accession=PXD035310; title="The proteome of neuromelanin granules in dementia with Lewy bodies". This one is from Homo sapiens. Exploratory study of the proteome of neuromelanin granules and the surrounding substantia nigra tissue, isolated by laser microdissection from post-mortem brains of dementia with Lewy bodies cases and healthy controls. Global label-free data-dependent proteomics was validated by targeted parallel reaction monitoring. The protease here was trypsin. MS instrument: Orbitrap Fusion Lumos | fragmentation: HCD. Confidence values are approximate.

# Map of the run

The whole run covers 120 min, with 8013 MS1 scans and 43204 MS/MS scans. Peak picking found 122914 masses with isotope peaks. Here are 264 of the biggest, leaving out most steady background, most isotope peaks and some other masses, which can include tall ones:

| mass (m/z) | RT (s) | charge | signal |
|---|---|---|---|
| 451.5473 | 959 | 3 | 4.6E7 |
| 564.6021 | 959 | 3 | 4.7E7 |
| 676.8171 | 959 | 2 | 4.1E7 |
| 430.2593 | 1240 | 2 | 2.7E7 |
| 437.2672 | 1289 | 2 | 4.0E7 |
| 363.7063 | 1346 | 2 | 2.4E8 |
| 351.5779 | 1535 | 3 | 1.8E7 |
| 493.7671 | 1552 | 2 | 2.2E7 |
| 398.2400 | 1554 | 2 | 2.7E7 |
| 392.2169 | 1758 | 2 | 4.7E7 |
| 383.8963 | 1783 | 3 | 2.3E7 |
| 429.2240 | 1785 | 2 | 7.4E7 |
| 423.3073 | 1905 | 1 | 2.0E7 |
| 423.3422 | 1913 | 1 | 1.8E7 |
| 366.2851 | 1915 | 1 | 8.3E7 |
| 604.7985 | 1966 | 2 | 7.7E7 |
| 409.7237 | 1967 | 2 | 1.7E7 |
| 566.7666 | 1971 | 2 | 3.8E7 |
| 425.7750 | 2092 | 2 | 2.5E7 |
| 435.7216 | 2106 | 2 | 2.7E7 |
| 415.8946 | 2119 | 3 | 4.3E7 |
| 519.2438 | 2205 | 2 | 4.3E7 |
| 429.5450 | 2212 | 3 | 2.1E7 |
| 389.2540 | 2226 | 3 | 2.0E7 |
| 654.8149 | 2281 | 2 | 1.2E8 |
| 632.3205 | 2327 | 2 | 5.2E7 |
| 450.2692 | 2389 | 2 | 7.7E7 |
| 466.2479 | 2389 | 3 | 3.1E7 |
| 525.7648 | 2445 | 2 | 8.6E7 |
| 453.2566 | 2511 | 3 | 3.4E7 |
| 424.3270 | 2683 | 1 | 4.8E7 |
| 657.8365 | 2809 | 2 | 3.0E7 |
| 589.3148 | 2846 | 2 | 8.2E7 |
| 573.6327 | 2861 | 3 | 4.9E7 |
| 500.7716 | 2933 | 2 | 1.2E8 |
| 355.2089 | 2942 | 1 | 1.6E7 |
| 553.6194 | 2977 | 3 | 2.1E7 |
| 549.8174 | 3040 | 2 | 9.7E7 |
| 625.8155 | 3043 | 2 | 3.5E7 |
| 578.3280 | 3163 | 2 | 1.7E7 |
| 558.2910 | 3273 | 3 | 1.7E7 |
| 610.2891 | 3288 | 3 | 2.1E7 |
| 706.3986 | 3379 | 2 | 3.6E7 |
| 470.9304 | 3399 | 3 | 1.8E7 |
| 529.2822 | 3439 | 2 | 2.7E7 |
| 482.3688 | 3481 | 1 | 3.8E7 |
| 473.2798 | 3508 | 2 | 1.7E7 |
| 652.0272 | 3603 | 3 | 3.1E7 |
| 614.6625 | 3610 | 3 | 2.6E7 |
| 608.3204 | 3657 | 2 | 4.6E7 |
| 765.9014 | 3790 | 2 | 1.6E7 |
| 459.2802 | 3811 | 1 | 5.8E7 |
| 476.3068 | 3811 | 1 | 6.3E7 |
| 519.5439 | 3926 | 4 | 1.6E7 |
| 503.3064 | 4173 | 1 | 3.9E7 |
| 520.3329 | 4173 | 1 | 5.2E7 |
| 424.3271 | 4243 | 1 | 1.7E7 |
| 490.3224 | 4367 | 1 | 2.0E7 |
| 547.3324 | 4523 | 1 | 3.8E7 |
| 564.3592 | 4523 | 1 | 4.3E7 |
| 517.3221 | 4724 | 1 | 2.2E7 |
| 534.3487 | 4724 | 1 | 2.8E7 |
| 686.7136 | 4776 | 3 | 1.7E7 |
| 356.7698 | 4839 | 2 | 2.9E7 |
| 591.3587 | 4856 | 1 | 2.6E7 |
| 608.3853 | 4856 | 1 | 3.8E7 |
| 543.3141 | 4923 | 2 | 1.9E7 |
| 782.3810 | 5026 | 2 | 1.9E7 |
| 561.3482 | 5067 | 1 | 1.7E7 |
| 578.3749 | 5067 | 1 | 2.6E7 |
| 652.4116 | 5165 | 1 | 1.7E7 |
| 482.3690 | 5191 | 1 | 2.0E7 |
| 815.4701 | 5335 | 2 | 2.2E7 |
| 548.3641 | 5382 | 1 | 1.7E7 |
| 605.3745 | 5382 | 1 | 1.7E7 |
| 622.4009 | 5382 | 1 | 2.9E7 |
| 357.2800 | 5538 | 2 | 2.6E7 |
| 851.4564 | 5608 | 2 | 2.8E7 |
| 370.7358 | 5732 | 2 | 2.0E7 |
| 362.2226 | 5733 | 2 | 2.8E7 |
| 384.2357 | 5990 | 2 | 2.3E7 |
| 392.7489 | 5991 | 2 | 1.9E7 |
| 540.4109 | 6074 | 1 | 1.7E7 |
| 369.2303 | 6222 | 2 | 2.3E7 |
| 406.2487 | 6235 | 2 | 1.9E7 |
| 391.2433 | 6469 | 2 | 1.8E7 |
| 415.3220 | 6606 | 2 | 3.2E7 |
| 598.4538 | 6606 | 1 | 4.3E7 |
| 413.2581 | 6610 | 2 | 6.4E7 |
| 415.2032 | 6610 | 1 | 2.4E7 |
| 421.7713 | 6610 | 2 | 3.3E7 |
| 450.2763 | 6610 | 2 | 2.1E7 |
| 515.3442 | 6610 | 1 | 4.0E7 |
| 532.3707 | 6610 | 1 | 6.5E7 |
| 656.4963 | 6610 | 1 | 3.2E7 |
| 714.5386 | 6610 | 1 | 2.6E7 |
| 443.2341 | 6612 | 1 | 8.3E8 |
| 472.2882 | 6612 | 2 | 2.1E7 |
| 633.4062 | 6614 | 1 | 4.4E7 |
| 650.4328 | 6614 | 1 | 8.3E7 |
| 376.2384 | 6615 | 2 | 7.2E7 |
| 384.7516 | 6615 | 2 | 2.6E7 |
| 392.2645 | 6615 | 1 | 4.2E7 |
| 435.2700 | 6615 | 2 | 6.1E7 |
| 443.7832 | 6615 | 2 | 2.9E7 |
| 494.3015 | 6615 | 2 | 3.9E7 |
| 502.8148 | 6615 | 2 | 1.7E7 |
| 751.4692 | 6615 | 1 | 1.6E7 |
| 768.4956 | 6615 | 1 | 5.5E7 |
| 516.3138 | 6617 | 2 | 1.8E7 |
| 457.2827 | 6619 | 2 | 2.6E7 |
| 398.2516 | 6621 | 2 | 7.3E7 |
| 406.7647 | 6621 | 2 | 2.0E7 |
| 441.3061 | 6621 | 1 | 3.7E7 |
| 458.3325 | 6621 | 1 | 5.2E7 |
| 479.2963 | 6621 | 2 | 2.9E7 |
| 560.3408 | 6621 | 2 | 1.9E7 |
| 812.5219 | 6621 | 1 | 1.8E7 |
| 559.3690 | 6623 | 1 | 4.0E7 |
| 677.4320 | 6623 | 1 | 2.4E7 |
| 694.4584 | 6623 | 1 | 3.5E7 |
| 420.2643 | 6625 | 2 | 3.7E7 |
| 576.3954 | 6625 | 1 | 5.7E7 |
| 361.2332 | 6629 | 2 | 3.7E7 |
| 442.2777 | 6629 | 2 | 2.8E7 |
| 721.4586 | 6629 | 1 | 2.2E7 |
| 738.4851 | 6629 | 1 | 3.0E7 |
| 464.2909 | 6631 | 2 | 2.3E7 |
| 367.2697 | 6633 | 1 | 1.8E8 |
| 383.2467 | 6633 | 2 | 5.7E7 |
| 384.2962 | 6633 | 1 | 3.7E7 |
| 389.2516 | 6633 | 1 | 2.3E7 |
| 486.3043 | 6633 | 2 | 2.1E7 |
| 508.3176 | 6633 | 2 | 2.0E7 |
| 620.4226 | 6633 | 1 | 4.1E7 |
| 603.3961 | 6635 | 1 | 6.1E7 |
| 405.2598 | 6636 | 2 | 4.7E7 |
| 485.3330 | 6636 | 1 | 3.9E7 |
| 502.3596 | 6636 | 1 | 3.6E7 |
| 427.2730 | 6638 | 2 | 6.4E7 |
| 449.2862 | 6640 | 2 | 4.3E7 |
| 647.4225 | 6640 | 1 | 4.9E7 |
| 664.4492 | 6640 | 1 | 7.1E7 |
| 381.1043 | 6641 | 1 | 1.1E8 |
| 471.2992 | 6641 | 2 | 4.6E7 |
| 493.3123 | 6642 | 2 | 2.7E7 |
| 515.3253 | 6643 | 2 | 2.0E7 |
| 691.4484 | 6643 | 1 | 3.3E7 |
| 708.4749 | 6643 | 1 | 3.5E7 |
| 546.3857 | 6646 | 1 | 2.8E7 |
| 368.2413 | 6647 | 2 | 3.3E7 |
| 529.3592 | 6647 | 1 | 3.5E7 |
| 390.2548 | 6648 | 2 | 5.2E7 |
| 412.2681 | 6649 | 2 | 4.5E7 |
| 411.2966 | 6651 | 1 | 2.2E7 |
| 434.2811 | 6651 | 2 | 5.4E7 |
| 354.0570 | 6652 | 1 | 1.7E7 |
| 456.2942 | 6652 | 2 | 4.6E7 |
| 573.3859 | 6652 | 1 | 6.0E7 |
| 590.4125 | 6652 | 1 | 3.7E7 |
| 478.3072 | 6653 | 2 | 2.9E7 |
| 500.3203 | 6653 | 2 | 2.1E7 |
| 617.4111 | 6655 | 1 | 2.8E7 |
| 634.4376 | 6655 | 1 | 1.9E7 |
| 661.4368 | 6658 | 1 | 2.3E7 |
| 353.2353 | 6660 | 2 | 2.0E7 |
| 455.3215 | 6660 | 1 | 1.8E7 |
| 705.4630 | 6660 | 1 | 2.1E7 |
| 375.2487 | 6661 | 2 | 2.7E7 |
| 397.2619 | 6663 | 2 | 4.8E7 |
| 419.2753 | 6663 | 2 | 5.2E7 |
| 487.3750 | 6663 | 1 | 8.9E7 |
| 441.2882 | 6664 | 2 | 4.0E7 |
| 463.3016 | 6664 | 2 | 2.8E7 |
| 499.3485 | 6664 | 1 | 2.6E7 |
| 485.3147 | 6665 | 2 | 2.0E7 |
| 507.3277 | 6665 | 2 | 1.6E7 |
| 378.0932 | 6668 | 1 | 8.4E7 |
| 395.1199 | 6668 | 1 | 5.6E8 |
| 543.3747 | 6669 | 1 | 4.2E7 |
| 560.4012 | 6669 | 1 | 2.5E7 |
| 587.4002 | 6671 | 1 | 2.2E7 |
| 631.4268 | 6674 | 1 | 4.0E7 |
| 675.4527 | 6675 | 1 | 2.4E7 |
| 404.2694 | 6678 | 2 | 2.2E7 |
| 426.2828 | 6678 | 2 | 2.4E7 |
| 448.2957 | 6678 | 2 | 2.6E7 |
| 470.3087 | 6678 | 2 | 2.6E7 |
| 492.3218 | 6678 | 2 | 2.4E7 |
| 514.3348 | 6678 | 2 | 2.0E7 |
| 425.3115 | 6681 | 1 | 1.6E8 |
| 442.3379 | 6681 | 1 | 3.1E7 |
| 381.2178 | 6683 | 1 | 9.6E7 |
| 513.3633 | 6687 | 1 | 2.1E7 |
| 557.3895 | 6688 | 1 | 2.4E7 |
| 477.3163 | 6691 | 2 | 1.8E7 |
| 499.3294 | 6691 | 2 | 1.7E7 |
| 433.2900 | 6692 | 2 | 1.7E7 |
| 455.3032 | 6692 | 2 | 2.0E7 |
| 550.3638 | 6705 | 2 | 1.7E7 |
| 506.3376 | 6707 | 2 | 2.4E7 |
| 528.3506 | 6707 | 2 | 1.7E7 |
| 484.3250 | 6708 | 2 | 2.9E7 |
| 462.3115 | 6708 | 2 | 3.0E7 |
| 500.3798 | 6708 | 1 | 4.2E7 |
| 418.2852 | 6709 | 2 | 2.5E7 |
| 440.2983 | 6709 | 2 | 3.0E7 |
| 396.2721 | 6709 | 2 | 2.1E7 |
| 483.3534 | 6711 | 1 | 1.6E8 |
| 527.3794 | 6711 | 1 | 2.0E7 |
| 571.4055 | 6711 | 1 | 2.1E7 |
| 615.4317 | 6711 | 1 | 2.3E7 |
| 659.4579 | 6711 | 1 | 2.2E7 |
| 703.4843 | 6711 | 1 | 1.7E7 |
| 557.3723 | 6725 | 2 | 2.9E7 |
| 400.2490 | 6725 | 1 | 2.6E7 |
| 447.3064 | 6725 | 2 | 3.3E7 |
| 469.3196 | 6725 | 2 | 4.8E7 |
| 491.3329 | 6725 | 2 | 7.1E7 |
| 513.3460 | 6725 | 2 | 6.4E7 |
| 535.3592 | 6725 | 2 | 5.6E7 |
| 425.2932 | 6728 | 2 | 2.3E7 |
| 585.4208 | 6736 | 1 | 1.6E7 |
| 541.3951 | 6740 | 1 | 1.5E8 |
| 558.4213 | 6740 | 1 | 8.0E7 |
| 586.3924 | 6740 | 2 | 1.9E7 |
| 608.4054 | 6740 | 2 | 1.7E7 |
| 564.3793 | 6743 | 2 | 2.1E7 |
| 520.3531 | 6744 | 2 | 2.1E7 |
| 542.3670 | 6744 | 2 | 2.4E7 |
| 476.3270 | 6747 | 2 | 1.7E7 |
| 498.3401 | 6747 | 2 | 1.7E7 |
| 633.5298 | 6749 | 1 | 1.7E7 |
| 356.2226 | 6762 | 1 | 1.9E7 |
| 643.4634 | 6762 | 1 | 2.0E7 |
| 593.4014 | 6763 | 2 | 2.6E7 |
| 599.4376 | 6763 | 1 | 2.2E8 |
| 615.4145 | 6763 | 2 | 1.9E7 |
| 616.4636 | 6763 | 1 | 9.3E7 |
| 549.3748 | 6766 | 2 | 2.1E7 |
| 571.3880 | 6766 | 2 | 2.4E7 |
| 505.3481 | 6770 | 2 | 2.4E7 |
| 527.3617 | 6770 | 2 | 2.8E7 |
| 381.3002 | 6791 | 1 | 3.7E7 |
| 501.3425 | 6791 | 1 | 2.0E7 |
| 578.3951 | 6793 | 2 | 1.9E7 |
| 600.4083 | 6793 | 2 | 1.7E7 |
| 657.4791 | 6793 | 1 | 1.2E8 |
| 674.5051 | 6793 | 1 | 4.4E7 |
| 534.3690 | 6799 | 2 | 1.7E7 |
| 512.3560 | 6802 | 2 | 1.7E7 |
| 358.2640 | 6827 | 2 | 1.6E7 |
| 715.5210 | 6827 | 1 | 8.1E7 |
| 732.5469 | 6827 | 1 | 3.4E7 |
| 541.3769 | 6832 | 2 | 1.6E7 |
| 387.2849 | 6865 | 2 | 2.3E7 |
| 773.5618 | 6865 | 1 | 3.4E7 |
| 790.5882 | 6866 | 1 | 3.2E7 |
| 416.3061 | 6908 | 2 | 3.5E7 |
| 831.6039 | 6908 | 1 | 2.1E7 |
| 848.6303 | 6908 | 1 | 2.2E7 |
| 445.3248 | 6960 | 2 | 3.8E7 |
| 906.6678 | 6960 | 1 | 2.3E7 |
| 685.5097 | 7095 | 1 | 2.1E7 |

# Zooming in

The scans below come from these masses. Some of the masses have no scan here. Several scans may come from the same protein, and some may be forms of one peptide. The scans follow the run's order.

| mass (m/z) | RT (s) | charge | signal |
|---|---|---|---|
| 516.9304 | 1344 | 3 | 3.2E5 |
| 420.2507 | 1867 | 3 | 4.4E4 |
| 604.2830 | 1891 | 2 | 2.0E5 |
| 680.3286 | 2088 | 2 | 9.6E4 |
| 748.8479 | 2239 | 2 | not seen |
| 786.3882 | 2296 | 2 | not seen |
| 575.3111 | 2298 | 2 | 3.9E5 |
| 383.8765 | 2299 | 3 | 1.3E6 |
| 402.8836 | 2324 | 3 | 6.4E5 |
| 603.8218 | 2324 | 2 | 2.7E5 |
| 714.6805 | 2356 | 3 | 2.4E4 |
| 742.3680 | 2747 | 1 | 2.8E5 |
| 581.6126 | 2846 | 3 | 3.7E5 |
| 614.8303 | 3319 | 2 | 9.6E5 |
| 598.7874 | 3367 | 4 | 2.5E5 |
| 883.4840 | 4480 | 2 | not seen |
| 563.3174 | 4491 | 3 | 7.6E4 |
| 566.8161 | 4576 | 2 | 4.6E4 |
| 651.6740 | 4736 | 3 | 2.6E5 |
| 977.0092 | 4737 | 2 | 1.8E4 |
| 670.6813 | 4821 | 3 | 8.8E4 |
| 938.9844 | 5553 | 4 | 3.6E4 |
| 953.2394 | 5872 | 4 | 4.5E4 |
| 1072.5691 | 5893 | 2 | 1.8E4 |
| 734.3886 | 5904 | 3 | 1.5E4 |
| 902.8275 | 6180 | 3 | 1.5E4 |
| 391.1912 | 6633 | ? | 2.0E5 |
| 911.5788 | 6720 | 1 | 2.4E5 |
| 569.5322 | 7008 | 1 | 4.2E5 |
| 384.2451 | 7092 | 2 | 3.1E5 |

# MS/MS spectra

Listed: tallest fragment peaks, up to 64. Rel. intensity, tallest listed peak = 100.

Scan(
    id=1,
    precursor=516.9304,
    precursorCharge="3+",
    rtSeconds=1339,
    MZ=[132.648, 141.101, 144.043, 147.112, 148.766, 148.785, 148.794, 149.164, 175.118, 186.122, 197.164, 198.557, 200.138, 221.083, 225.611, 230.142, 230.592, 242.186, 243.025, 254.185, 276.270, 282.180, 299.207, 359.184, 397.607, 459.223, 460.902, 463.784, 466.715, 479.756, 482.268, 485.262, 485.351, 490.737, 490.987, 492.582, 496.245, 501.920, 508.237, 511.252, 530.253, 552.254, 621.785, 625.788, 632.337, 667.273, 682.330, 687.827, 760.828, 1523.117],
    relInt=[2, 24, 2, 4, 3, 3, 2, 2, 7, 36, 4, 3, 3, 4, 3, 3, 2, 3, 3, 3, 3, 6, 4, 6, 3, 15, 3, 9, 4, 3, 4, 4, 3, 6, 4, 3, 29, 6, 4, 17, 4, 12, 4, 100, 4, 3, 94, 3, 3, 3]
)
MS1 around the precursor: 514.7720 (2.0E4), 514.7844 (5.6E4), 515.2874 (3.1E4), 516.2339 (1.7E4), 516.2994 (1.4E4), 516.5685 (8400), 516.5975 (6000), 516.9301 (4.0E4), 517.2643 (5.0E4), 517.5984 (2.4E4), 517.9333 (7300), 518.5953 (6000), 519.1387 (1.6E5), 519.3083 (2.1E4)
ID: K(+57.02)LFADAEEEQRR (about even); else (+57.02)-KLFADAEEEQRR (about even)
Same sequence; the site is what is uncertain.
Source protein: Vesicle-fusing ATPase (NSF, P46459)
Ions assigned (best match):
b(2)-H2O++ 141.10
y(1) 175.12
y(3)++ 230.14
b(2)-NH3 282.18
b(2) 299.21
y(5)++ 359.18
y(7)++ 459.22
prec-NH3+++ 511.25
y(9)++ 552.25
y(10)++ 625.79
b(5) 632.34
y(11)++ 682.33
b(11)++ 687.83

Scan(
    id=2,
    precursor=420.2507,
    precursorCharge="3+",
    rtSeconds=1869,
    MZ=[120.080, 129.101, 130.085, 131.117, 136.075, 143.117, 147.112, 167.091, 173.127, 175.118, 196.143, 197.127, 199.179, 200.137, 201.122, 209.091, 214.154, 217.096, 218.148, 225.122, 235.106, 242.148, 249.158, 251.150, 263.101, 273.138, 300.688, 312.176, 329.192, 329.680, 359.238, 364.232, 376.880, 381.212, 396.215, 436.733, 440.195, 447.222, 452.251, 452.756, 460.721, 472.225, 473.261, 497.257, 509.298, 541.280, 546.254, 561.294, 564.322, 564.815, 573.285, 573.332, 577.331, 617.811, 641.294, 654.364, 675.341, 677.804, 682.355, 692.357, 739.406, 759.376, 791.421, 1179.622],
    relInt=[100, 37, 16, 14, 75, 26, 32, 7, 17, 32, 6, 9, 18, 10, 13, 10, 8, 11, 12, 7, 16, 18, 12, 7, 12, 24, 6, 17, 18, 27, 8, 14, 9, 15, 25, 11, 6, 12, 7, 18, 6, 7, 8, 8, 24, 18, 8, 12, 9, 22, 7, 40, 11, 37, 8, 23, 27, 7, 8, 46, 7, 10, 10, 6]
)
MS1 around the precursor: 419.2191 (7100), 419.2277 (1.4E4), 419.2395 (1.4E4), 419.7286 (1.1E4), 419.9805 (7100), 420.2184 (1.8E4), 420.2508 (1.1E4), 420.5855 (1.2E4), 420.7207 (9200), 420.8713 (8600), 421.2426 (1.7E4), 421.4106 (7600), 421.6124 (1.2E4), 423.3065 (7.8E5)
ID: LQILHIH(+57.02)TAR (more likely than not)
Source protein: Vesicle-fusing ATPase (NSF, P46459), if the peptide is right
Ions assigned:
y(1) 175.12
a(2) 214.15
b(2)-NH3 225.12
b(2) 242.15
y(3)-H2O 329.19
internal-ILH 364.23
y(6)++ 396.22
y(7)++ 452.76
y(8)++ 509.30
y(4) 541.28
y(9)-H2O++ 564.32
y(9)-NH3++ 564.82
y(9)++ 573.33
y(5) 654.36
y(6) 791.42

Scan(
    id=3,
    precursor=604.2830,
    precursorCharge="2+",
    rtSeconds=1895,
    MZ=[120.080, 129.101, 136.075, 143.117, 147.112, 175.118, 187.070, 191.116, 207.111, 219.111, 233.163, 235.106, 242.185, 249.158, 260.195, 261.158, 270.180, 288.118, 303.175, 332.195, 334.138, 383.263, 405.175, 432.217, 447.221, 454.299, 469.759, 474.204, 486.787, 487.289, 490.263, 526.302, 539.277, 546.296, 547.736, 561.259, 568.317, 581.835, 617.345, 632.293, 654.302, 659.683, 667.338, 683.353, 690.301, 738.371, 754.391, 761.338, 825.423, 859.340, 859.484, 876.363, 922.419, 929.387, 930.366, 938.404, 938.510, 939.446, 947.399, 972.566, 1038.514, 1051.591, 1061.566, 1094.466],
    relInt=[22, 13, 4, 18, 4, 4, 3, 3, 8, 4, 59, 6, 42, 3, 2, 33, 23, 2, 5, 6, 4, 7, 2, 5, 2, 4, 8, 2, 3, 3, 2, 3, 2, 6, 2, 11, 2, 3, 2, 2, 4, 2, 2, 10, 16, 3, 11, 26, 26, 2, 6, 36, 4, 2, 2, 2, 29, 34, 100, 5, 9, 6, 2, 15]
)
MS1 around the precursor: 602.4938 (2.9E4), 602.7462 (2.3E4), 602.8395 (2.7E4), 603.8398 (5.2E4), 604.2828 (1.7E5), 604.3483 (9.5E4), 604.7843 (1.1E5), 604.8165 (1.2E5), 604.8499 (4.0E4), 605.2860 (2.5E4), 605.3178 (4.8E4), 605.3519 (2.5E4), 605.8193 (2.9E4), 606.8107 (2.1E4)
ID: LFADAEEEQR (almost certain)
Source protein: Vesicle-fusing ATPase (NSF, P46459)
Ions assigned:
Imm-F 120.08
y(1) 175.12
internal-AD 187.07
internal-FA-CO 191.12
internal-FA 219.11
a(2) 233.16
b(2) 261.16
y(2) 303.18
b(3) 332.20
internal-FAD 334.14
internal-FADA 405.18
y(3) 432.22
b(4) 447.22
y(8)++ 474.20
y(9)++ 547.74
y(4) 561.26
y(5) 690.30
y(6) 761.34
y(7)-NH3 859.34
y(7) 876.36
y(8)-H2O 929.39
y(8)-NH3 930.37
y(8) 947.40
y(9) 1094.47

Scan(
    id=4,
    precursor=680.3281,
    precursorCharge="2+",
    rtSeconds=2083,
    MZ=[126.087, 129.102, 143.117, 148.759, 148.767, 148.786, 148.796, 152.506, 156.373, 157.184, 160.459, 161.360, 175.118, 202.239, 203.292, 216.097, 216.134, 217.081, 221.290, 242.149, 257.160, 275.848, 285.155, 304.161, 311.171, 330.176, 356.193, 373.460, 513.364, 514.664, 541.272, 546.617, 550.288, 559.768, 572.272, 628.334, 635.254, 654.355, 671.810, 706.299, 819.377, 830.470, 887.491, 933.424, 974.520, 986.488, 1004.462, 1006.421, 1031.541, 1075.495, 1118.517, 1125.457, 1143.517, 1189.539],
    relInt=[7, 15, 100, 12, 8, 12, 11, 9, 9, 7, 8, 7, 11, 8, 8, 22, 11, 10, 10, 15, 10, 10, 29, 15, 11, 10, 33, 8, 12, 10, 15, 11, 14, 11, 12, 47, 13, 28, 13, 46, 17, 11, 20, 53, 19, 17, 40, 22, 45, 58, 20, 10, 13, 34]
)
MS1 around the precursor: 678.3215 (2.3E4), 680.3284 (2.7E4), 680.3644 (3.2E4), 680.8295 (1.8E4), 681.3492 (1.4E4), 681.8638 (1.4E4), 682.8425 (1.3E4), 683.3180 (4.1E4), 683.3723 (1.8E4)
ID: (+57.02)-INAANIATDDER (highly likely)
Source protein: Sodium/potassium-transporting ATPase subunit beta-2 (ATP1B2, P14415)
Ions assigned:
a(1) 143.12
y(1) 175.12
internal-TD 217.08
a(2) 257.16
b(2) 285.16
y(2) 304.16
b(3) 356.19
b(5) 541.27
y(5) 635.25
b(6) 654.36
prec-NH3++ 671.81
y(6) 706.30
y(7) 819.38
y(8) 933.42
y(9) 1004.46
y(10) 1075.50
y(11) 1189.54

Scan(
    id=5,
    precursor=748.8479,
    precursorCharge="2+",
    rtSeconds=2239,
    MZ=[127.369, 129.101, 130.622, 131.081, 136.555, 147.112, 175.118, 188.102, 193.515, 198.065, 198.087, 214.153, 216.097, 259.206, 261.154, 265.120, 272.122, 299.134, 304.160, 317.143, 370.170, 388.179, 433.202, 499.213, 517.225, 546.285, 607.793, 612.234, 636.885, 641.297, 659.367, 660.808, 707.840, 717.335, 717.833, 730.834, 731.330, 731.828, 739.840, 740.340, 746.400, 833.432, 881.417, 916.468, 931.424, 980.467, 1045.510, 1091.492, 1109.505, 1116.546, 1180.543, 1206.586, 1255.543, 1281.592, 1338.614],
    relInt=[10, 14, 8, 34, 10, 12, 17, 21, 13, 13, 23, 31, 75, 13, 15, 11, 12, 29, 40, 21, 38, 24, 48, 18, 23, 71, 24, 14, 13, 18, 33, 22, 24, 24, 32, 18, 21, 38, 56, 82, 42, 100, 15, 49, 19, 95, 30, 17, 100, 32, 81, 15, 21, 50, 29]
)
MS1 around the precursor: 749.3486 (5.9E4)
ID: (+57.02)-TGTAEM(+15.99)SSILEER (highly likely)
Source protein: ATP synthase F(1) complex subunit alpha, mitochondrial (ATP5F1A, P25705)
Ions assigned:
a(1) 131.08
y(1) 175.12
a(2) 188.10
b(2)-H2O 198.09
b(2) 216.10
b(3)-H2O 299.13
y(2) 304.16
b(3) 317.14
b(4)-H2O 370.17
b(4) 388.18
y(3) 433.20
b(5)-H2O 499.21
b(5) 517.23
y(4) 546.29
y(11)++ 641.30
y(5) 659.37
y(12)-H2O++ 660.81
prec-H2O++ 739.84
prec-H2O++ iso1 740.34
y(6) 746.40
y(7) 833.43
y(8)-CH4SO 916.47
y(8) 980.47
y(9)-CH4SO 1045.51
y(9)-H2O 1091.49
y(9) 1109.51
y(10)-CH4SO 1116.55
y(10) 1180.54
y(11) 1281.59
y(12) 1338.61

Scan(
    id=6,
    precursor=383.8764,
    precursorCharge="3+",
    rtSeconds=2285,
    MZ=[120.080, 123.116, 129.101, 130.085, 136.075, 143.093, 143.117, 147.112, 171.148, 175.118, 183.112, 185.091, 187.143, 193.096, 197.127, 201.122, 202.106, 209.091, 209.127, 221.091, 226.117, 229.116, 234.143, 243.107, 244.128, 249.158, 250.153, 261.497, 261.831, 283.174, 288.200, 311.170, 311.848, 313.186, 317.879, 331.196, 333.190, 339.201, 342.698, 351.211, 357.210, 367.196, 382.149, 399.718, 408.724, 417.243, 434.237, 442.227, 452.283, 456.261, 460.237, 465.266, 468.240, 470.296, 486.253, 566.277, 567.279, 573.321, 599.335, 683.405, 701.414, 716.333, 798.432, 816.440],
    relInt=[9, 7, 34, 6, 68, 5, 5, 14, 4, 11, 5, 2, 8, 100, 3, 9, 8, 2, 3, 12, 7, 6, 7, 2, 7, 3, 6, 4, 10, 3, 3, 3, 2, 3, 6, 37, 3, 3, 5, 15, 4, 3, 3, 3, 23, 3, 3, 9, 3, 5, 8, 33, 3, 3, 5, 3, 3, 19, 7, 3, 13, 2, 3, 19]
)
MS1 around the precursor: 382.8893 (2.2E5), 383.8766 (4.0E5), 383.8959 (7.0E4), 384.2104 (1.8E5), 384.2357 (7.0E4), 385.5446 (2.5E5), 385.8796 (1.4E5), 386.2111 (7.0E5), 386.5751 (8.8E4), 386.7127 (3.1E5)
ID: GYLDKLEPSK (almost certain)
Source protein: ATP synthase F(1) complex subunit alpha, mitochondrial (ATP5F1A, P25705)
Ions assigned:
y(1)-H2O 129.10
y(1)-NH3 130.09
Imm-Y 136.08
y(1) 147.11
internal-PS 185.09
a(2) 193.10
internal-LD-CO 201.12
b(2) 221.09
internal-LD 229.12
y(2) 234.14
internal-DK 244.13
y(3)-H2O 313.19
y(3) 331.20
y(6)-NH3++ 342.70
y(6)++ 351.21
internal-LDK 357.21
y(7)-H2O++ 399.72
y(7)++ 408.72
y(4)-H2O 442.23
y(8)-H2O++ 456.26
y(4) 460.24
y(8)++ 465.27
internal-LDKL 470.30
internal-DKLE 486.25
y(5) 573.32
y(6)-H2O 683.41
y(6) 701.41
y(7)-H2O 798.43
y(7) 816.44

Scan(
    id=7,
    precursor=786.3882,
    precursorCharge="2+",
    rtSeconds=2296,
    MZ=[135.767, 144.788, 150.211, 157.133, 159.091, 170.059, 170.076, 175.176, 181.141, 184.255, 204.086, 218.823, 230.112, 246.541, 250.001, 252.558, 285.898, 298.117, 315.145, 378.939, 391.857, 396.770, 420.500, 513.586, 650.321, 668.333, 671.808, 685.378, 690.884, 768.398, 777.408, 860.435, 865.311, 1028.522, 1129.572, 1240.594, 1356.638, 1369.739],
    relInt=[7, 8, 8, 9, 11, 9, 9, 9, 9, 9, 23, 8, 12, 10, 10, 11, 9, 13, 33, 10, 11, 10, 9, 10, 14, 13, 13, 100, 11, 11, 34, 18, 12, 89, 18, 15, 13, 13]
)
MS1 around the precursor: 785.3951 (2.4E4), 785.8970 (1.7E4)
ID: WQQTPAPTDTEAVK (highly likely)
Source protein: Dystonin (DST, Q03001)
Ions assigned:
Imm-W 159.09
b(2)-NH3 298.12
b(2) 315.15
y(8) 860.44
y(10) 1028.52
y(11) 1129.57
y(12)-NH3 1240.59

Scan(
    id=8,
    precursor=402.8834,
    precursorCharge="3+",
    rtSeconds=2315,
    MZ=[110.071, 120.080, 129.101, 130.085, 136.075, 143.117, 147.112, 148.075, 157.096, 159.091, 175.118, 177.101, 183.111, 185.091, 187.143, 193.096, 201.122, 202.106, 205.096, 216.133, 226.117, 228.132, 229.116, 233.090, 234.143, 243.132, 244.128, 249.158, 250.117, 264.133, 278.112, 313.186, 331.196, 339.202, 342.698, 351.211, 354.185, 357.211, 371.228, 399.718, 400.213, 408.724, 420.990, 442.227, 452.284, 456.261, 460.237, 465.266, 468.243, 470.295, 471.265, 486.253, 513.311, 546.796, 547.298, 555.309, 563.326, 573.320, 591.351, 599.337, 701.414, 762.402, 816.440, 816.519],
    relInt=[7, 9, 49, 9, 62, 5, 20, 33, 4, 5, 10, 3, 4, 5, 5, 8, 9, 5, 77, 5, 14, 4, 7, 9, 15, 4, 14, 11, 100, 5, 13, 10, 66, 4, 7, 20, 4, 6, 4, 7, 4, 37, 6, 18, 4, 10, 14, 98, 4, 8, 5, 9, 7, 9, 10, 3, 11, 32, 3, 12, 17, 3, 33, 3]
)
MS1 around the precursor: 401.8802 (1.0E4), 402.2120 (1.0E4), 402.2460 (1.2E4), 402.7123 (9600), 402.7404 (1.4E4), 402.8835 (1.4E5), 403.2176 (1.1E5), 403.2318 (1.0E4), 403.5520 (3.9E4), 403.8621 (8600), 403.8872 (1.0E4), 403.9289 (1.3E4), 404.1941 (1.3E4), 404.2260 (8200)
Compared with scan 6, this peptide measures about 57.02 Da heavier. Shared peaks include that scan's y(3), y(4), y(5), y(6), y(6)++, y(7), y(7)++ and y(8)++. Moved by the same mass: that scan's b(2) to 278.11.
ID: (+57.02)-GYLDKLEPSK (highly likely)
Source protein: ATP synthase F(1) complex subunit alpha, mitochondrial (ATP5F1A, P25705)
Ions assigned:
y(1)-H2O 129.10
y(1)-NH3 130.09
Imm-Y 136.08
y(1) 147.11
y(3)-H2O++ 157.10
internal-PS 185.09
internal-LD-CO 201.12
y(2)-H2O 216.13
internal-LD 229.12
y(2) 234.14
internal-LE 243.13
internal-DK 244.13
a(2) 250.12
b(2) 278.11
y(3)-H2O 313.19
y(3) 331.20
y(6)-NH3++ 342.70
y(6)++ 351.21
internal-LDK 357.21
internal-KLE 371.23
y(7)-H2O++ 399.72
y(7)-NH3++ 400.21
y(7)++ 408.72
y(4)-H2O 442.23
y(8)-H2O++ 456.26
y(4) 460.24
y(8)++ 465.27
internal-LDKL 470.30
internal-DKLE 486.25
y(9)++ 546.80
y(9)++ iso1 547.30
y(5)-H2O 555.31
y(5) 573.32
y(6) 701.41
y(7) 816.44

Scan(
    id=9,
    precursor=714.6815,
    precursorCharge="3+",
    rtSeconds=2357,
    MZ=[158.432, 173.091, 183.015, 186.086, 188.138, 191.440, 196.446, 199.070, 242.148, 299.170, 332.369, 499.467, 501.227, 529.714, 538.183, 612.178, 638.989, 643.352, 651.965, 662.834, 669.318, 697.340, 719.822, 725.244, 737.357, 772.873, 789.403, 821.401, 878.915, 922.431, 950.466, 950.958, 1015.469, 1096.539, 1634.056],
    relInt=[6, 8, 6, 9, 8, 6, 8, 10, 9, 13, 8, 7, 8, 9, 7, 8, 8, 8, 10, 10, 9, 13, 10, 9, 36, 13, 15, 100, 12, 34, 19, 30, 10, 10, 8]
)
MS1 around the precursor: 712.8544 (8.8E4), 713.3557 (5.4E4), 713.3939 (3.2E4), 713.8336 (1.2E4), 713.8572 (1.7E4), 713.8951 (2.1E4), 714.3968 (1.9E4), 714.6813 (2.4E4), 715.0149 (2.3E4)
ID: LGQSDPAPLQH(+57.02)QM(+15.99)DIYQK (less likely); else LGQSDPAPLQHQM(+15.99)D(+57.02)IYQK (less likely)
Same sequence; the site is what is uncertain.
Source protein: Transketolase (TKT, P29401), if the peptide is right
Ions assigned (best match):
internal-GQ 186.09
internal-LQ 242.15
b(3) 299.17
b(5) 501.23
b(7) 669.32
y(11)++ 737.36
y(12)++ 772.87
y(13)-CH4SO++ 789.40
y(13)++ 821.40
y(14)++ 878.92
y(15)++ 922.43

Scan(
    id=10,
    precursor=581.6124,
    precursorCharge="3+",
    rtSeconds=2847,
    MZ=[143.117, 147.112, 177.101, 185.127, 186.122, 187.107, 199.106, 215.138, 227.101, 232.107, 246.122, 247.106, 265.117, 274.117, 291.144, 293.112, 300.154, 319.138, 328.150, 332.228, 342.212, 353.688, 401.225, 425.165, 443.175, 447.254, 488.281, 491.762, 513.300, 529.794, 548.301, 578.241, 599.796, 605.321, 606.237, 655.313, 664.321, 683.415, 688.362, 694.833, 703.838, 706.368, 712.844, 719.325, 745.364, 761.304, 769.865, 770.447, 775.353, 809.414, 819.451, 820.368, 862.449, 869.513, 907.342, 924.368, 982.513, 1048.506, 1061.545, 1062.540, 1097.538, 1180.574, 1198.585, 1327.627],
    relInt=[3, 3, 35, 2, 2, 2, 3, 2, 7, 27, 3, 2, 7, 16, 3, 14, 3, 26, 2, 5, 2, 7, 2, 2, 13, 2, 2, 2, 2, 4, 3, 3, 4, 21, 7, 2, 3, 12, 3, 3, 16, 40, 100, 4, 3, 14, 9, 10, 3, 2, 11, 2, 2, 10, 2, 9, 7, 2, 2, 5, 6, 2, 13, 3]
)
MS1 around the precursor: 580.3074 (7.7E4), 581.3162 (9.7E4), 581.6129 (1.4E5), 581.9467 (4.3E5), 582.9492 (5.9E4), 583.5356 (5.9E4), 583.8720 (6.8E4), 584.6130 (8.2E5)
ID: (+57.02)-FNPETDYLTGTDGKK (highly likely)
Source protein: Aconitate hydratase, mitochondrial (ACO2, Q99798)
Ions assigned:
y(1) 147.11
a(1) 177.10
internal-GK 186.12
internal-PE-CO 199.11
internal-LT 215.14
internal-PE 227.10
a(2) 291.14
b(2) 319.14
internal-PET 328.15
y(3) 332.23
y(7)++ 353.69
y(8)-H2O++ 401.23
internal-PETD 443.18
y(4) 447.25
y(9)++ 491.76
y(5) 548.30
y(11)++ 599.80
y(6) 605.32
internal-PETDY 606.24
y(12)-H2O++ 655.31
y(12)++ 664.32
y(7)-H2O 688.36
y(13)-H2O++ 703.84
y(7) 706.37
y(13)++ 712.84
internal-PETDYL 719.33
b(6) 761.30
y(14)++ 769.87
y(8) 819.45
b(7)-NH3 907.34
b(7) 924.37
y(9) 982.51
y(10) 1097.54
y(11)-H2O 1180.57
y(11) 1198.59
y(12) 1327.63

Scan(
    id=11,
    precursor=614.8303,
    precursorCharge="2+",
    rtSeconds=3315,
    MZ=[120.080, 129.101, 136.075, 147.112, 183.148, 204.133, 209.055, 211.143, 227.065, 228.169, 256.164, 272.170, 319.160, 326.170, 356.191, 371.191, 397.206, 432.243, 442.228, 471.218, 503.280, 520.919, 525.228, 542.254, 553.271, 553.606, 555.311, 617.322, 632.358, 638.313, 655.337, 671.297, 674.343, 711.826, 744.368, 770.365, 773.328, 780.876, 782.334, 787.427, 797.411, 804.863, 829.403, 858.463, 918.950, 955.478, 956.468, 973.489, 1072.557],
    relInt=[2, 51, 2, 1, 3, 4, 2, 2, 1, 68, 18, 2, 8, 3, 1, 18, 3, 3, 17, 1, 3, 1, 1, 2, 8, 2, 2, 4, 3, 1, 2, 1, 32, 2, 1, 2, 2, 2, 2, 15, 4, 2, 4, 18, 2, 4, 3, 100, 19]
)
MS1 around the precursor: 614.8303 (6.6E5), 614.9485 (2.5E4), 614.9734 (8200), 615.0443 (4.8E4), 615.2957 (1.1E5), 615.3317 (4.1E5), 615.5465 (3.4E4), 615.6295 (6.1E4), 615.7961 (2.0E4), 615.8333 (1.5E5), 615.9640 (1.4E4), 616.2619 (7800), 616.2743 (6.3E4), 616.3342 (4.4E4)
ID: (+57.02)-VVDALGNAIDGK (more likely than not)
Source protein: ATP synthase F(1) complex subunit alpha, mitochondrial (ATP5F1A, P25705), if the peptide is right
Ions assigned:
a(1) 129.10
y(1) 147.11
y(2) 204.13
a(2) 228.17
b(2) 256.16
y(3) 319.16
internal-ALGN 356.19
b(3) 371.19
y(4) 432.24
b(4) 442.23
y(5) 503.28
b(5) 555.31
y(6) 617.32
y(7) 674.34
y(8) 787.43
b(8) 797.41
y(9) 858.46
y(10)-H2O 955.48
y(10)-NH3 956.47
y(10) 973.49
y(11) 1072.56

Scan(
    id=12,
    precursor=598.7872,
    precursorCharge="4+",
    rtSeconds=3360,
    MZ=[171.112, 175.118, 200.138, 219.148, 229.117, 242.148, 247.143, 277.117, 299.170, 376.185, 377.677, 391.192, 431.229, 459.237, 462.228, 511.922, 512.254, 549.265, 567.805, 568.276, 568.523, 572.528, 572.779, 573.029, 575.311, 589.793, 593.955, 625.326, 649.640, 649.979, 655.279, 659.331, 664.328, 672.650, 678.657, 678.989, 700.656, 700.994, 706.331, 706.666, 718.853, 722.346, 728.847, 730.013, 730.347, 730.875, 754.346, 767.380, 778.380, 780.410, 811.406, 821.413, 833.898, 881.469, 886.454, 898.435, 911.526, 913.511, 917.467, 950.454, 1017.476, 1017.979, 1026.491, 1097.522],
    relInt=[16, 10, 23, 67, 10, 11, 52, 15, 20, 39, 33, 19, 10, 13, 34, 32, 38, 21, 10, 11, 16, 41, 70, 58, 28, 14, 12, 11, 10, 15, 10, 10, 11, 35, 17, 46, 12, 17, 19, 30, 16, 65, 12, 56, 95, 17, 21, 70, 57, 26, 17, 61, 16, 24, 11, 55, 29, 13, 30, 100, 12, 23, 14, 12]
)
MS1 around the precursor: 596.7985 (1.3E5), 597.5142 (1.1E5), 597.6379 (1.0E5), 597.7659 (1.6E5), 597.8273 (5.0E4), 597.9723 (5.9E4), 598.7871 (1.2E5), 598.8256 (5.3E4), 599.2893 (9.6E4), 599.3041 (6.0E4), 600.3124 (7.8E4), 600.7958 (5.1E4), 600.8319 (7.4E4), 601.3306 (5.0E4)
ID: VAMSH(+57.02)FEPNEYIHYDLLEK (about even); else (+57.02)-VAMSHFEPNEYIHYDLLEK (less likely); else VAMSHFE(+57.02)PNEYIHYDLLEK (less likely); else VAM(+57.02)SHFEPNEYIHYDLLEK (less likely)
Same sequence; the site is what is uncertain.
Source protein: Aconitate hydratase, mitochondrial (ACO2, Q99798), if the peptide is right
Ions assigned (best match):
b(2) 171.11
y(7)++ 459.24
y(12)+++ 511.92
y(12)+++ iso1 512.25
b(17)+++ 706.33
b(17)+++ iso1 706.67
y(11)++ 718.85
y(12)++ 767.38
y(6) 780.41
y(7) 917.47

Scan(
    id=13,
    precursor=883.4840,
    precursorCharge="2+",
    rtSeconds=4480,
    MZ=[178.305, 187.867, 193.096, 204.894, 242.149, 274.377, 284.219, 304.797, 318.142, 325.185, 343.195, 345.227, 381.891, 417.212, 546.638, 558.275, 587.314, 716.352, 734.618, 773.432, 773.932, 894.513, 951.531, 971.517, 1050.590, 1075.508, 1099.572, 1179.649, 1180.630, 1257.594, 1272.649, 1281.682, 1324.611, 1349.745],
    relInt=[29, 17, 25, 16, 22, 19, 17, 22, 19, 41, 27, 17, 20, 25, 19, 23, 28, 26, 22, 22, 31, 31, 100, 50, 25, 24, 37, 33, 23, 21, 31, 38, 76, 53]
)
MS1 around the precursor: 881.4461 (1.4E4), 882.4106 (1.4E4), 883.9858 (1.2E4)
ID: (+57.02)-YPVGIEVGPQPQGVLR (about even)
Source protein: Aspartoacylase (ASPA, P45381), if the peptide is right
Ions assigned:
a(1) 193.10
b(2) 318.14
b(3) 417.21
b(5) 587.31
b(6) 716.35
y(15)++ 773.43
y(15)++ iso1 773.93
y(8) 894.51
y(9) 951.53
y(10) 1050.59
y(11) 1179.65
y(13) 1349.75

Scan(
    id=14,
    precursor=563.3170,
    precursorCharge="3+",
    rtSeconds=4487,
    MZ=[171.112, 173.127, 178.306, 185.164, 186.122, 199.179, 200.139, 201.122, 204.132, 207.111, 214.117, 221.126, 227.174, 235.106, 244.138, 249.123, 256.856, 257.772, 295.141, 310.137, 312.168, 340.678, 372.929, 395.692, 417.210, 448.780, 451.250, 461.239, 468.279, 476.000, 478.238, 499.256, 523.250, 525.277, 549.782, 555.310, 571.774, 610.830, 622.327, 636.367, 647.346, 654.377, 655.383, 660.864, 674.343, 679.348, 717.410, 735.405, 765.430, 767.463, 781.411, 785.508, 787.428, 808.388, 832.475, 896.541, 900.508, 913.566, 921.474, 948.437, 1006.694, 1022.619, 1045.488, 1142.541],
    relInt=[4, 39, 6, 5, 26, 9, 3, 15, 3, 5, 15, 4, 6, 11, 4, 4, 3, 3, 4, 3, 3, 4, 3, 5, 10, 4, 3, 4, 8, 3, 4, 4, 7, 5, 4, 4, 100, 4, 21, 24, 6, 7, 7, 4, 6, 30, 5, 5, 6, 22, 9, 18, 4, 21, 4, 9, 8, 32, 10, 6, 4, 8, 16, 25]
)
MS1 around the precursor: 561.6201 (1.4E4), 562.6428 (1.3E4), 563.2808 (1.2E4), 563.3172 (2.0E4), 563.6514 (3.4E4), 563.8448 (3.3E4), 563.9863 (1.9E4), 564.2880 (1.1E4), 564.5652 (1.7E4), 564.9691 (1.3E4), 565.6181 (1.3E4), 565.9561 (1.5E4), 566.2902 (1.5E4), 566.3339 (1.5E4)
ID: (+57.02)-TPLVSVLLEGPPHSGK (highly likely)
Source protein: Vesicle-fusing ATPase (NSF, P46459)
Ions assigned:
y(2)-H2O 186.12
y(2) 204.13
y(8)-H2O++ 395.69
y(9)++ 461.24
b(4) 468.28
y(5) 525.28
b(5) 555.31
y(12)++ 610.83
y(6) 622.33
b(6)-H2O 636.37
b(6) 654.38
y(7) 679.35
y(15)++ 765.43
b(7) 767.46
y(8) 808.39
y(9) 921.47

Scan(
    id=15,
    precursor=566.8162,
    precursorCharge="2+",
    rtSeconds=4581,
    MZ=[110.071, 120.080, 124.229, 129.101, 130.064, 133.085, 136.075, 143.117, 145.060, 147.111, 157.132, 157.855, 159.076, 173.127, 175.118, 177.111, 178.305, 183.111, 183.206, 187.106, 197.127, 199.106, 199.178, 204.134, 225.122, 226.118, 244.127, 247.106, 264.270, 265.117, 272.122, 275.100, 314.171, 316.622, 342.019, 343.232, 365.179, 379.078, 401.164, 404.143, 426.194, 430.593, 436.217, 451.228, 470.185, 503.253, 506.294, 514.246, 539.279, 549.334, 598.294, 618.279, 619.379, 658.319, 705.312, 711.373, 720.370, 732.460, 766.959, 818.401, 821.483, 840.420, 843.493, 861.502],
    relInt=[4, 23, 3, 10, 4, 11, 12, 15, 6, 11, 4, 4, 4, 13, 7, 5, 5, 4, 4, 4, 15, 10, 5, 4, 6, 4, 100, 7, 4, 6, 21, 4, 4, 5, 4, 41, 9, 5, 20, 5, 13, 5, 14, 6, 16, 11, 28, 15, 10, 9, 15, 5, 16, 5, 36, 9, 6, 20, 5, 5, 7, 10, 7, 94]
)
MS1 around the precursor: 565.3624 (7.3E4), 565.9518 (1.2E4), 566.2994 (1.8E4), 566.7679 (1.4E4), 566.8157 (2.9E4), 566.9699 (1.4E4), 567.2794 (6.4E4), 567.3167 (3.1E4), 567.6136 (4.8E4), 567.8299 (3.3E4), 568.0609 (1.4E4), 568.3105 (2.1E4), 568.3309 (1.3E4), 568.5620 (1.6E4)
ID: (+57.02)-DVELLYPVK (more likely than not); else D(+57.02)VELLYPVK (less likely)
Same sequence; the site is what is uncertain.
Source protein: Epoxide hydrolase 1 (EPHX1, P07099), if the peptide is right
Ions assigned (best match):
y(1)-H2O 129.10
Imm-Y 136.08
a(1) 145.06
y(1) 147.11
internal-PV 197.13
a(2) 244.13
b(2) 272.12
y(3) 343.23
b(3) 401.16
y(4) 506.29
b(4) 514.25
y(5) 619.38
y(6) 732.46
y(7)-H2O 843.49
y(7) 861.50

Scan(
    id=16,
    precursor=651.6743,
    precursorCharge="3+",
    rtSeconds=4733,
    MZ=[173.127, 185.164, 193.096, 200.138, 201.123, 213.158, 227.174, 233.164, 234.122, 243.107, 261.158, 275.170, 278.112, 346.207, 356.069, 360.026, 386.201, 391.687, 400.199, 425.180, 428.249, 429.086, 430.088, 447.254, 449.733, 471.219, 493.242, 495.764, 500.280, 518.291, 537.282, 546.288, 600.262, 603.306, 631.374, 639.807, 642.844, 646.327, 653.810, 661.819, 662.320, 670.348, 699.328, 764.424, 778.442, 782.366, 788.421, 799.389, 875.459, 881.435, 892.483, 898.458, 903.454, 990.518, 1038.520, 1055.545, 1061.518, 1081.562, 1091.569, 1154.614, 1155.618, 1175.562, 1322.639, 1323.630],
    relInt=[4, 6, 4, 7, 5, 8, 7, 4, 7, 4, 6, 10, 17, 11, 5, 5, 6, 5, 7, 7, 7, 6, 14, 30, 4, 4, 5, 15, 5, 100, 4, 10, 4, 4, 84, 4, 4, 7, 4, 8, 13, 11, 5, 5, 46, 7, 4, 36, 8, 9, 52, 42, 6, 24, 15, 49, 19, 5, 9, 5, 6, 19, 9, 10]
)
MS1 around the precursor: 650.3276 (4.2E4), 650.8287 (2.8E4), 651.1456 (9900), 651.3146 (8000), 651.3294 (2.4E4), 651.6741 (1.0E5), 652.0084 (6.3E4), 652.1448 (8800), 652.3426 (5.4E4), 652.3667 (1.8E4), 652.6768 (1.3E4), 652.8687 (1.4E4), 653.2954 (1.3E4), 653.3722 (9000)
ID: AKDINQEVYNFLATAGAK (almost certain)
Source protein: Aconitate hydratase, mitochondrial (ACO2, Q99798)
Ions assigned:
b(2) 200.14
y(2)-NH3 201.12
internal-FL-CO 233.16
internal-NQ 243.11
internal-FL 261.16
y(3) 275.17
internal-YN 278.11
y(4) 346.21
b(7)-NH3++ 391.69
b(7)++ 400.20
internal-YNF 425.18
b(4) 428.25
y(5) 447.25
b(8)++ 449.73
internal-DINQ 471.22
y(6)-H2O 500.28
y(6) 518.29
y(7) 631.37
b(11)++ 661.82
b(11)++ iso1 662.32
b(6) 670.35
y(8) 778.44
b(7)-NH3 782.37
b(7) 799.39
y(9)-NH3 875.46
b(8)-NH3 881.44
y(9) 892.48
b(8) 898.46
y(10)-NH3 1038.52
y(10) 1055.55
b(9) 1061.52
y(11) 1154.61
y(11) iso1 1155.62
b(10) 1175.56
b(11) 1322.64

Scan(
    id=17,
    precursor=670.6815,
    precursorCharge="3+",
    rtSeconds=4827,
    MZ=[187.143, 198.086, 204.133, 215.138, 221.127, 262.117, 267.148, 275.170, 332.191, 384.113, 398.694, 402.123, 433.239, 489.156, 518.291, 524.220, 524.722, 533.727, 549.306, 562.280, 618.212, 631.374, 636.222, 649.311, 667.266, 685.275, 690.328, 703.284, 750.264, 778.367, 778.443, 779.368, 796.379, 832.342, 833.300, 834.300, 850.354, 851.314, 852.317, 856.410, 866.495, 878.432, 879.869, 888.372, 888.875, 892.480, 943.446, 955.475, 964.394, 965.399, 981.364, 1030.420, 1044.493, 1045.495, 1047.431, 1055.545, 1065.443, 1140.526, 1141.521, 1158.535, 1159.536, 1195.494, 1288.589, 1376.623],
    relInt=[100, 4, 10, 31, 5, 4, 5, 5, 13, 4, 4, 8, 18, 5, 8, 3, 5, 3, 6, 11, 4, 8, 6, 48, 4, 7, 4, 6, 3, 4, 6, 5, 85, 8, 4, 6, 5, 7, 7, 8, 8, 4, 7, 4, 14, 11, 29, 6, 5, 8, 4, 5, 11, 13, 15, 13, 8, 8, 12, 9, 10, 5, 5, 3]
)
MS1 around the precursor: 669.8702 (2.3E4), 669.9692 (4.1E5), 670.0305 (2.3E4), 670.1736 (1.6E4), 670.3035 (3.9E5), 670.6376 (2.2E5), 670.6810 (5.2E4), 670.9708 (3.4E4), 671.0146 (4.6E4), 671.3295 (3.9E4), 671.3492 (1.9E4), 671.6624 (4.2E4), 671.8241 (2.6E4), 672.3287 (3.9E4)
ID: (+57.02)-AKDINQEVYNFLATAGAK (less likely)
Source protein: Aconitate hydratase, mitochondrial (ACO2, Q99798), if the peptide is right
Ions assigned:
y(3) 275.17
y(6) 518.29
y(7) 631.37
b(11)++ 690.33
y(8) 778.44
b(7) 856.41
y(9) 892.48
b(8) 955.48
y(10) 1055.55

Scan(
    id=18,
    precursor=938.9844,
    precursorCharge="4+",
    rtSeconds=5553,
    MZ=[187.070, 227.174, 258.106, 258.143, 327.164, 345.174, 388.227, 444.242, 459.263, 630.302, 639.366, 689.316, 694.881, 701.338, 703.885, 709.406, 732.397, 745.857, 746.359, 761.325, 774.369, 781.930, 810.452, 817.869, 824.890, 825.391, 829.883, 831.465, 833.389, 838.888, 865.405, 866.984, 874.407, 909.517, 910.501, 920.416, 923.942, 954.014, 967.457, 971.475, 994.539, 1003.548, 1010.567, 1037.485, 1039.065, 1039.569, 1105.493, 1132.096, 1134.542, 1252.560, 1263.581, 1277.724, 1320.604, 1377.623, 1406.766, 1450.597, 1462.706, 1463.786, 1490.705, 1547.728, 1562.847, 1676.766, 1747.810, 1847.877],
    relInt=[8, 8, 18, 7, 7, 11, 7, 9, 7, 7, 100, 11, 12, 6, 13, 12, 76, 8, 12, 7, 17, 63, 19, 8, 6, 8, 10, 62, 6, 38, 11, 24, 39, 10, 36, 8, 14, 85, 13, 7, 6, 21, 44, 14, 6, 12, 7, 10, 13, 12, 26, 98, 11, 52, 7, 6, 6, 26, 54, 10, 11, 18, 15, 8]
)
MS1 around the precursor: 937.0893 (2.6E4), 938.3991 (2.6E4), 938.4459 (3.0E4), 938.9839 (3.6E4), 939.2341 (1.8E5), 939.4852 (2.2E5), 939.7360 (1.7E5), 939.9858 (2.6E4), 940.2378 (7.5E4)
ID: ILTVEDHYYEGGIGEAVSSAVVGEPGITVTHLAVNR (almost certain)
Source protein: Transketolase (TKT, P29401)
Ions assigned:
internal-EG 187.07
b(2) 227.17
internal-GEA 258.11
internal-AVS 258.14
internal-AVSS 345.17
y(3) 388.23
y(4) 459.26
y(12)++ 639.37
b(12)++ 689.32
y(13)-H2O++ 694.88
y(13)++ 703.89
y(6) 709.41
y(14)++ 732.40
b(13)++ 745.86
b(13)++ iso1 746.36
b(14)++ 774.37
y(15)++ 781.93
y(7) 810.45
b(15)-H2O++ 829.88
y(16)++ 831.47
b(15)++ 838.89
b(16)-H2O++ 865.41
y(17)++ 866.98
b(16)++ 874.41
y(8) 909.52
y(18)++ 910.50
b(17)++ 923.94
y(19)++ 954.01
b(18)++ 967.46
b(8) 971.48
y(20)-H2O++ 994.54
y(20)++ 1003.55
y(9) 1010.57
b(20)-H2O++ 1037.49
y(21)++ 1039.07
y(21)++ iso1 1039.57
y(23)++ 1132.10
b(9) 1134.54
b(10) 1263.58
y(12) 1277.72
b(11) 1320.60
b(12) 1377.62
y(13) 1406.77
a(13) 1462.71
y(14) 1463.79
b(13) 1490.71
b(14) 1547.73
y(15) 1562.85
b(15) 1676.77
b(16) 1747.81

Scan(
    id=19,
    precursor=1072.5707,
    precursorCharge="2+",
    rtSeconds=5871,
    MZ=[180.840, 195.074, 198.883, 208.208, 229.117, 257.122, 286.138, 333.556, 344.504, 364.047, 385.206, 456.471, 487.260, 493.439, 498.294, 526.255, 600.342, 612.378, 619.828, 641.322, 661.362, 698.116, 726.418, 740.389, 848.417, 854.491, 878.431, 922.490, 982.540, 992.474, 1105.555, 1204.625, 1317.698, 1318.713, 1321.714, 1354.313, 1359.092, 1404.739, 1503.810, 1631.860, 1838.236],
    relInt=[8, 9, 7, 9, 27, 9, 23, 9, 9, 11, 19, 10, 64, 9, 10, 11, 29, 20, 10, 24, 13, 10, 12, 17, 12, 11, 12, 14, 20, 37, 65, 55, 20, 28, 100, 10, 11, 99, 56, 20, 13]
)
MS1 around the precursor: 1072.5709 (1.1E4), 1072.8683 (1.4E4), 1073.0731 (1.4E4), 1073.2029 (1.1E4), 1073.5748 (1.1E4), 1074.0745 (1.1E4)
ID: GIDVQQVSLVINYDLPTNR (almost certain)
Source protein: Eukaryotic initiation factor 4A-II (EIF4A2, Q14240) (or a close relative)
Ions assigned:
internal-ID 229.12
internal-QQ 257.12
b(3) 286.14
b(4) 385.21
y(4) 487.26
y(5) 600.34
b(6) 641.32
b(7) 740.39
y(7) 878.43
b(9)-H2O 922.49
y(8) 992.47
y(9) 1105.56
y(10) 1204.63
y(11) 1317.70
y(11) iso1 1318.71
y(12) 1404.74
y(13) 1503.81
y(14) 1631.86

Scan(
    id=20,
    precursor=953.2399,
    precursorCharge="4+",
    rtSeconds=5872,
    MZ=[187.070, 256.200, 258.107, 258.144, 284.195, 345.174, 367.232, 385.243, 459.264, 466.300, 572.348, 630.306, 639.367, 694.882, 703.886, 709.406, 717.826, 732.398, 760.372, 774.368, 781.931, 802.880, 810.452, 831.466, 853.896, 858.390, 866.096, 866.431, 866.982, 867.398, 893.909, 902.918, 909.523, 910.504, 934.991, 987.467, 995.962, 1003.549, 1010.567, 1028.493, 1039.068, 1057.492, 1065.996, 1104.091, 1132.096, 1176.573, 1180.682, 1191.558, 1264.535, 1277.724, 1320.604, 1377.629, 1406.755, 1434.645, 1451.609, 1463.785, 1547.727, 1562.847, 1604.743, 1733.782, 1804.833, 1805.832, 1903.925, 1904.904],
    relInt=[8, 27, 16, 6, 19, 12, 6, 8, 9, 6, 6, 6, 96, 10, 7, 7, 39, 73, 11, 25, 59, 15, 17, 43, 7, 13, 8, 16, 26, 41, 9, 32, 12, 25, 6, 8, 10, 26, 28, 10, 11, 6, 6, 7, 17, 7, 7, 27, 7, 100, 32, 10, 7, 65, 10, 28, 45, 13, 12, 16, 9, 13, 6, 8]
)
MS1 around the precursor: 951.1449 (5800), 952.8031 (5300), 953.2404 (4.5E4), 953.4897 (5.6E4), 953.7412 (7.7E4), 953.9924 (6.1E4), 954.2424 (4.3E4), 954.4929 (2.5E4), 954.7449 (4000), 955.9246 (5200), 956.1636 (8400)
ID: no peptide assigned

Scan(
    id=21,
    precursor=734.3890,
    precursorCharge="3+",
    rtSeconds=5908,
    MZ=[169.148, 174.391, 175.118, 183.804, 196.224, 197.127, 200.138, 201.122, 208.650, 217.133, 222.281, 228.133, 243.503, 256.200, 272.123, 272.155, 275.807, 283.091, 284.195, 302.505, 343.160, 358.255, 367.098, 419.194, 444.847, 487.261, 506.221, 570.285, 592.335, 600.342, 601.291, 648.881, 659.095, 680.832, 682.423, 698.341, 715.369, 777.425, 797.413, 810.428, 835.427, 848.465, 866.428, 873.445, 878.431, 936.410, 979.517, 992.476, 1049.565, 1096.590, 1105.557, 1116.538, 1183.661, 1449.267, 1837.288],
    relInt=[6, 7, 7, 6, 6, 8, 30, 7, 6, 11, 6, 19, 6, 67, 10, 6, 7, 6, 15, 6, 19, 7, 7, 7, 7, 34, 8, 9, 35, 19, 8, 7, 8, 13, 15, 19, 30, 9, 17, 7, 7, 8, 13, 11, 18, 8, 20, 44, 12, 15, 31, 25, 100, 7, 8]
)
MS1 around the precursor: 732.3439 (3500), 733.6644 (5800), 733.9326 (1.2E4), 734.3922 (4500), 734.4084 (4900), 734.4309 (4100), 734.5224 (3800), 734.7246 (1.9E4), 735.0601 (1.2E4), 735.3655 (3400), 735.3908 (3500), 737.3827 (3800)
Relative to scan 19, the neutral mass is about 57.02 Da heavier. The peaks in common include that scan's y(4), y(5), y(7), y(8) and y(9). Shifted by that mass: scan 19's b(3) to 343.16, b(6) to 698.34, b(7) to 797.41.
ID: (+57.02)-GIDVQQVSLVINYDLPTNR (about even)
Source protein: Eukaryotic initiation factor 4A-II (EIF4A2, Q14240) (or a close relative), if the peptide is right
Ions assigned:
y(1) 175.12
a(2) 200.14
internal-SL 201.12
b(2) 228.13
b(3) 343.16
y(4) 487.26
internal-INYD 506.22
b(5) 570.29
y(5) 600.34
b(6) 698.34
y(6) 715.37
b(7) 797.41
b(8)-H2O 866.43
y(7) 878.43
b(9)-H2O 979.52
y(8) 992.48
b(10) 1096.59
y(9) 1105.56

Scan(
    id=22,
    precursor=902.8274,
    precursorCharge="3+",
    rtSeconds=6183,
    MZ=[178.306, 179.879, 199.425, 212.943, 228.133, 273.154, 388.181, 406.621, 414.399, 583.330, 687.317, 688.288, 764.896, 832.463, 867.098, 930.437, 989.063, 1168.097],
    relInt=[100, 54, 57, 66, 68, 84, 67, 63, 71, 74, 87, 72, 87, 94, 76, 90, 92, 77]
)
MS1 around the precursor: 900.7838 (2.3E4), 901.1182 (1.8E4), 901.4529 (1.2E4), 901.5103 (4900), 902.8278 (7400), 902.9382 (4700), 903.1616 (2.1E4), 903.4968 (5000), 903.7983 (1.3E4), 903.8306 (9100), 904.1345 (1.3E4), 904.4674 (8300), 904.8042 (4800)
ID: (+57.02)-SKDDQVTVIGAGVTLHEALAAAELLK (less likely); else SK(+57.02)DDQVTVIGAGVTLHEALAAAELLK (less likely)
Same sequence; the site is what is uncertain.
Source protein: Transketolase (TKT, P29401), if the peptide is right
Ions assigned (best match):
internal-AGV 228.13
b(2) 273.15
b(3) 388.18
y(11)++ 583.33
y(17)++ 832.46
b(8) 930.44
y(20)++ 989.06

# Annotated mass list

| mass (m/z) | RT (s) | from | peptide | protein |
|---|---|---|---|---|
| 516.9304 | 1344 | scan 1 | K(+57.02)LFADAEEEQRR (site uncertain) | NSF |
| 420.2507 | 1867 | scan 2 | LQILHIH(+57.02)TAR (uncertain) | NSF, if the peptide is right |
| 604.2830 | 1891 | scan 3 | LFADAEEEQR | NSF |
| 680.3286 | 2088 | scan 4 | (+57.02)-INAANIATDDER | ATP1B2 |
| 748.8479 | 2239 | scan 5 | (+57.02)-TGTAEM(+15.99)SSILEER | ATP5F1A |
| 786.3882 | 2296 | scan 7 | WQQTPAPTDTEAVK | DST |
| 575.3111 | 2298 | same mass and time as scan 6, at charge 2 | GYLDKLEPSK | ATP5F1A |
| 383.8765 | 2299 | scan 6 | GYLDKLEPSK | ATP5F1A |
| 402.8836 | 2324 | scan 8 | (+57.02)-GYLDKLEPSK | ATP5F1A |
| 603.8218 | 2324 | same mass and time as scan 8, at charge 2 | (+57.02)-GYLDKLEPSK | ATP5F1A |
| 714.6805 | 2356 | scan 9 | LGQSDPAPLQH(+57.02)QM(+15.99)DIYQK (only a guess) | TKT, if the peptide is right |
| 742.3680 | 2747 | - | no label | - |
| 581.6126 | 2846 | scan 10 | (+57.02)-FNPETDYLTGTDGKK | ACO2 |
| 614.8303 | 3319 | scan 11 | (+57.02)-VVDALGNAIDGK (uncertain) | ATP5F1A, if the peptide is right |
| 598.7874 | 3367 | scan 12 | VAMSH(+57.02)FEPNEYIHYDLLEK (only a guess) | ACO2, if the peptide is right |
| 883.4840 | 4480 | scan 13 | (+57.02)-YPVGIEVGPQPQGVLR (only a guess) | ASPA, if the peptide is right |
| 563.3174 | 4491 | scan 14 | (+57.02)-TPLVSVLLEGPPHSGK | NSF |
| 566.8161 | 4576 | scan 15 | (+57.02)-DVELLYPVK (uncertain) | EPHX1, if the peptide is right |
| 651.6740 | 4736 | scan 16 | AKDINQEVYNFLATAGAK | ACO2 |
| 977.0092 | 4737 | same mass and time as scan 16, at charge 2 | AKDINQEVYNFLATAGAK | ACO2 |
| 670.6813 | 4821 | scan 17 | (+57.02)-AKDINQEVYNFLATAGAK (only a guess) | ACO2, if the peptide is right |
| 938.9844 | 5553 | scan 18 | ILTVEDHYYEGGIGEAVSSAVVGEPGITVTHLAVNR | TKT |
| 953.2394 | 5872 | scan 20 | no label | - |
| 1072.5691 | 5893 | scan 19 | GIDVQQVSLVINYDLPTNR | EIF4A2 (or a close relative) |
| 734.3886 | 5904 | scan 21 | (+57.02)-GIDVQQVSLVINYDLPTNR (uncertain) | EIF4A2 (or a close relative), if the peptide is right |
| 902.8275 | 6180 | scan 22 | (+57.02)-SKDDQVTVIGAGVTLHEALAAAELLK (only a guess) | TKT, if the peptide is right |
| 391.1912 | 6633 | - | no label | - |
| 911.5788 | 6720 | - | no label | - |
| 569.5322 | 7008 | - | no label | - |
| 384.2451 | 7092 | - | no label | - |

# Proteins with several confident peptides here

- Scans 1, 3 and 14: 3 peptides of Vesicle-fusing ATPase (NSF, P46459). These scans cover residues 304-315 and 534-549 of its 744 residues. Scan 2 may belong here too.
- Scans 5, 6 and 8: 2 peptides of ATP synthase F(1) complex subunit alpha, mitochondrial (ATP5F1A, P25705). These scans cover residues 46-58 and 494-503 of its 553 residues. Scan 11 may belong here too.
- Scans 10 and 16: 2 peptides of Aconitate hydratase, mitochondrial (ACO2, Q99798). These scans cover residues 143-160 and 507-521 of its 780 residues. Scans 12 and 17 may belong here too.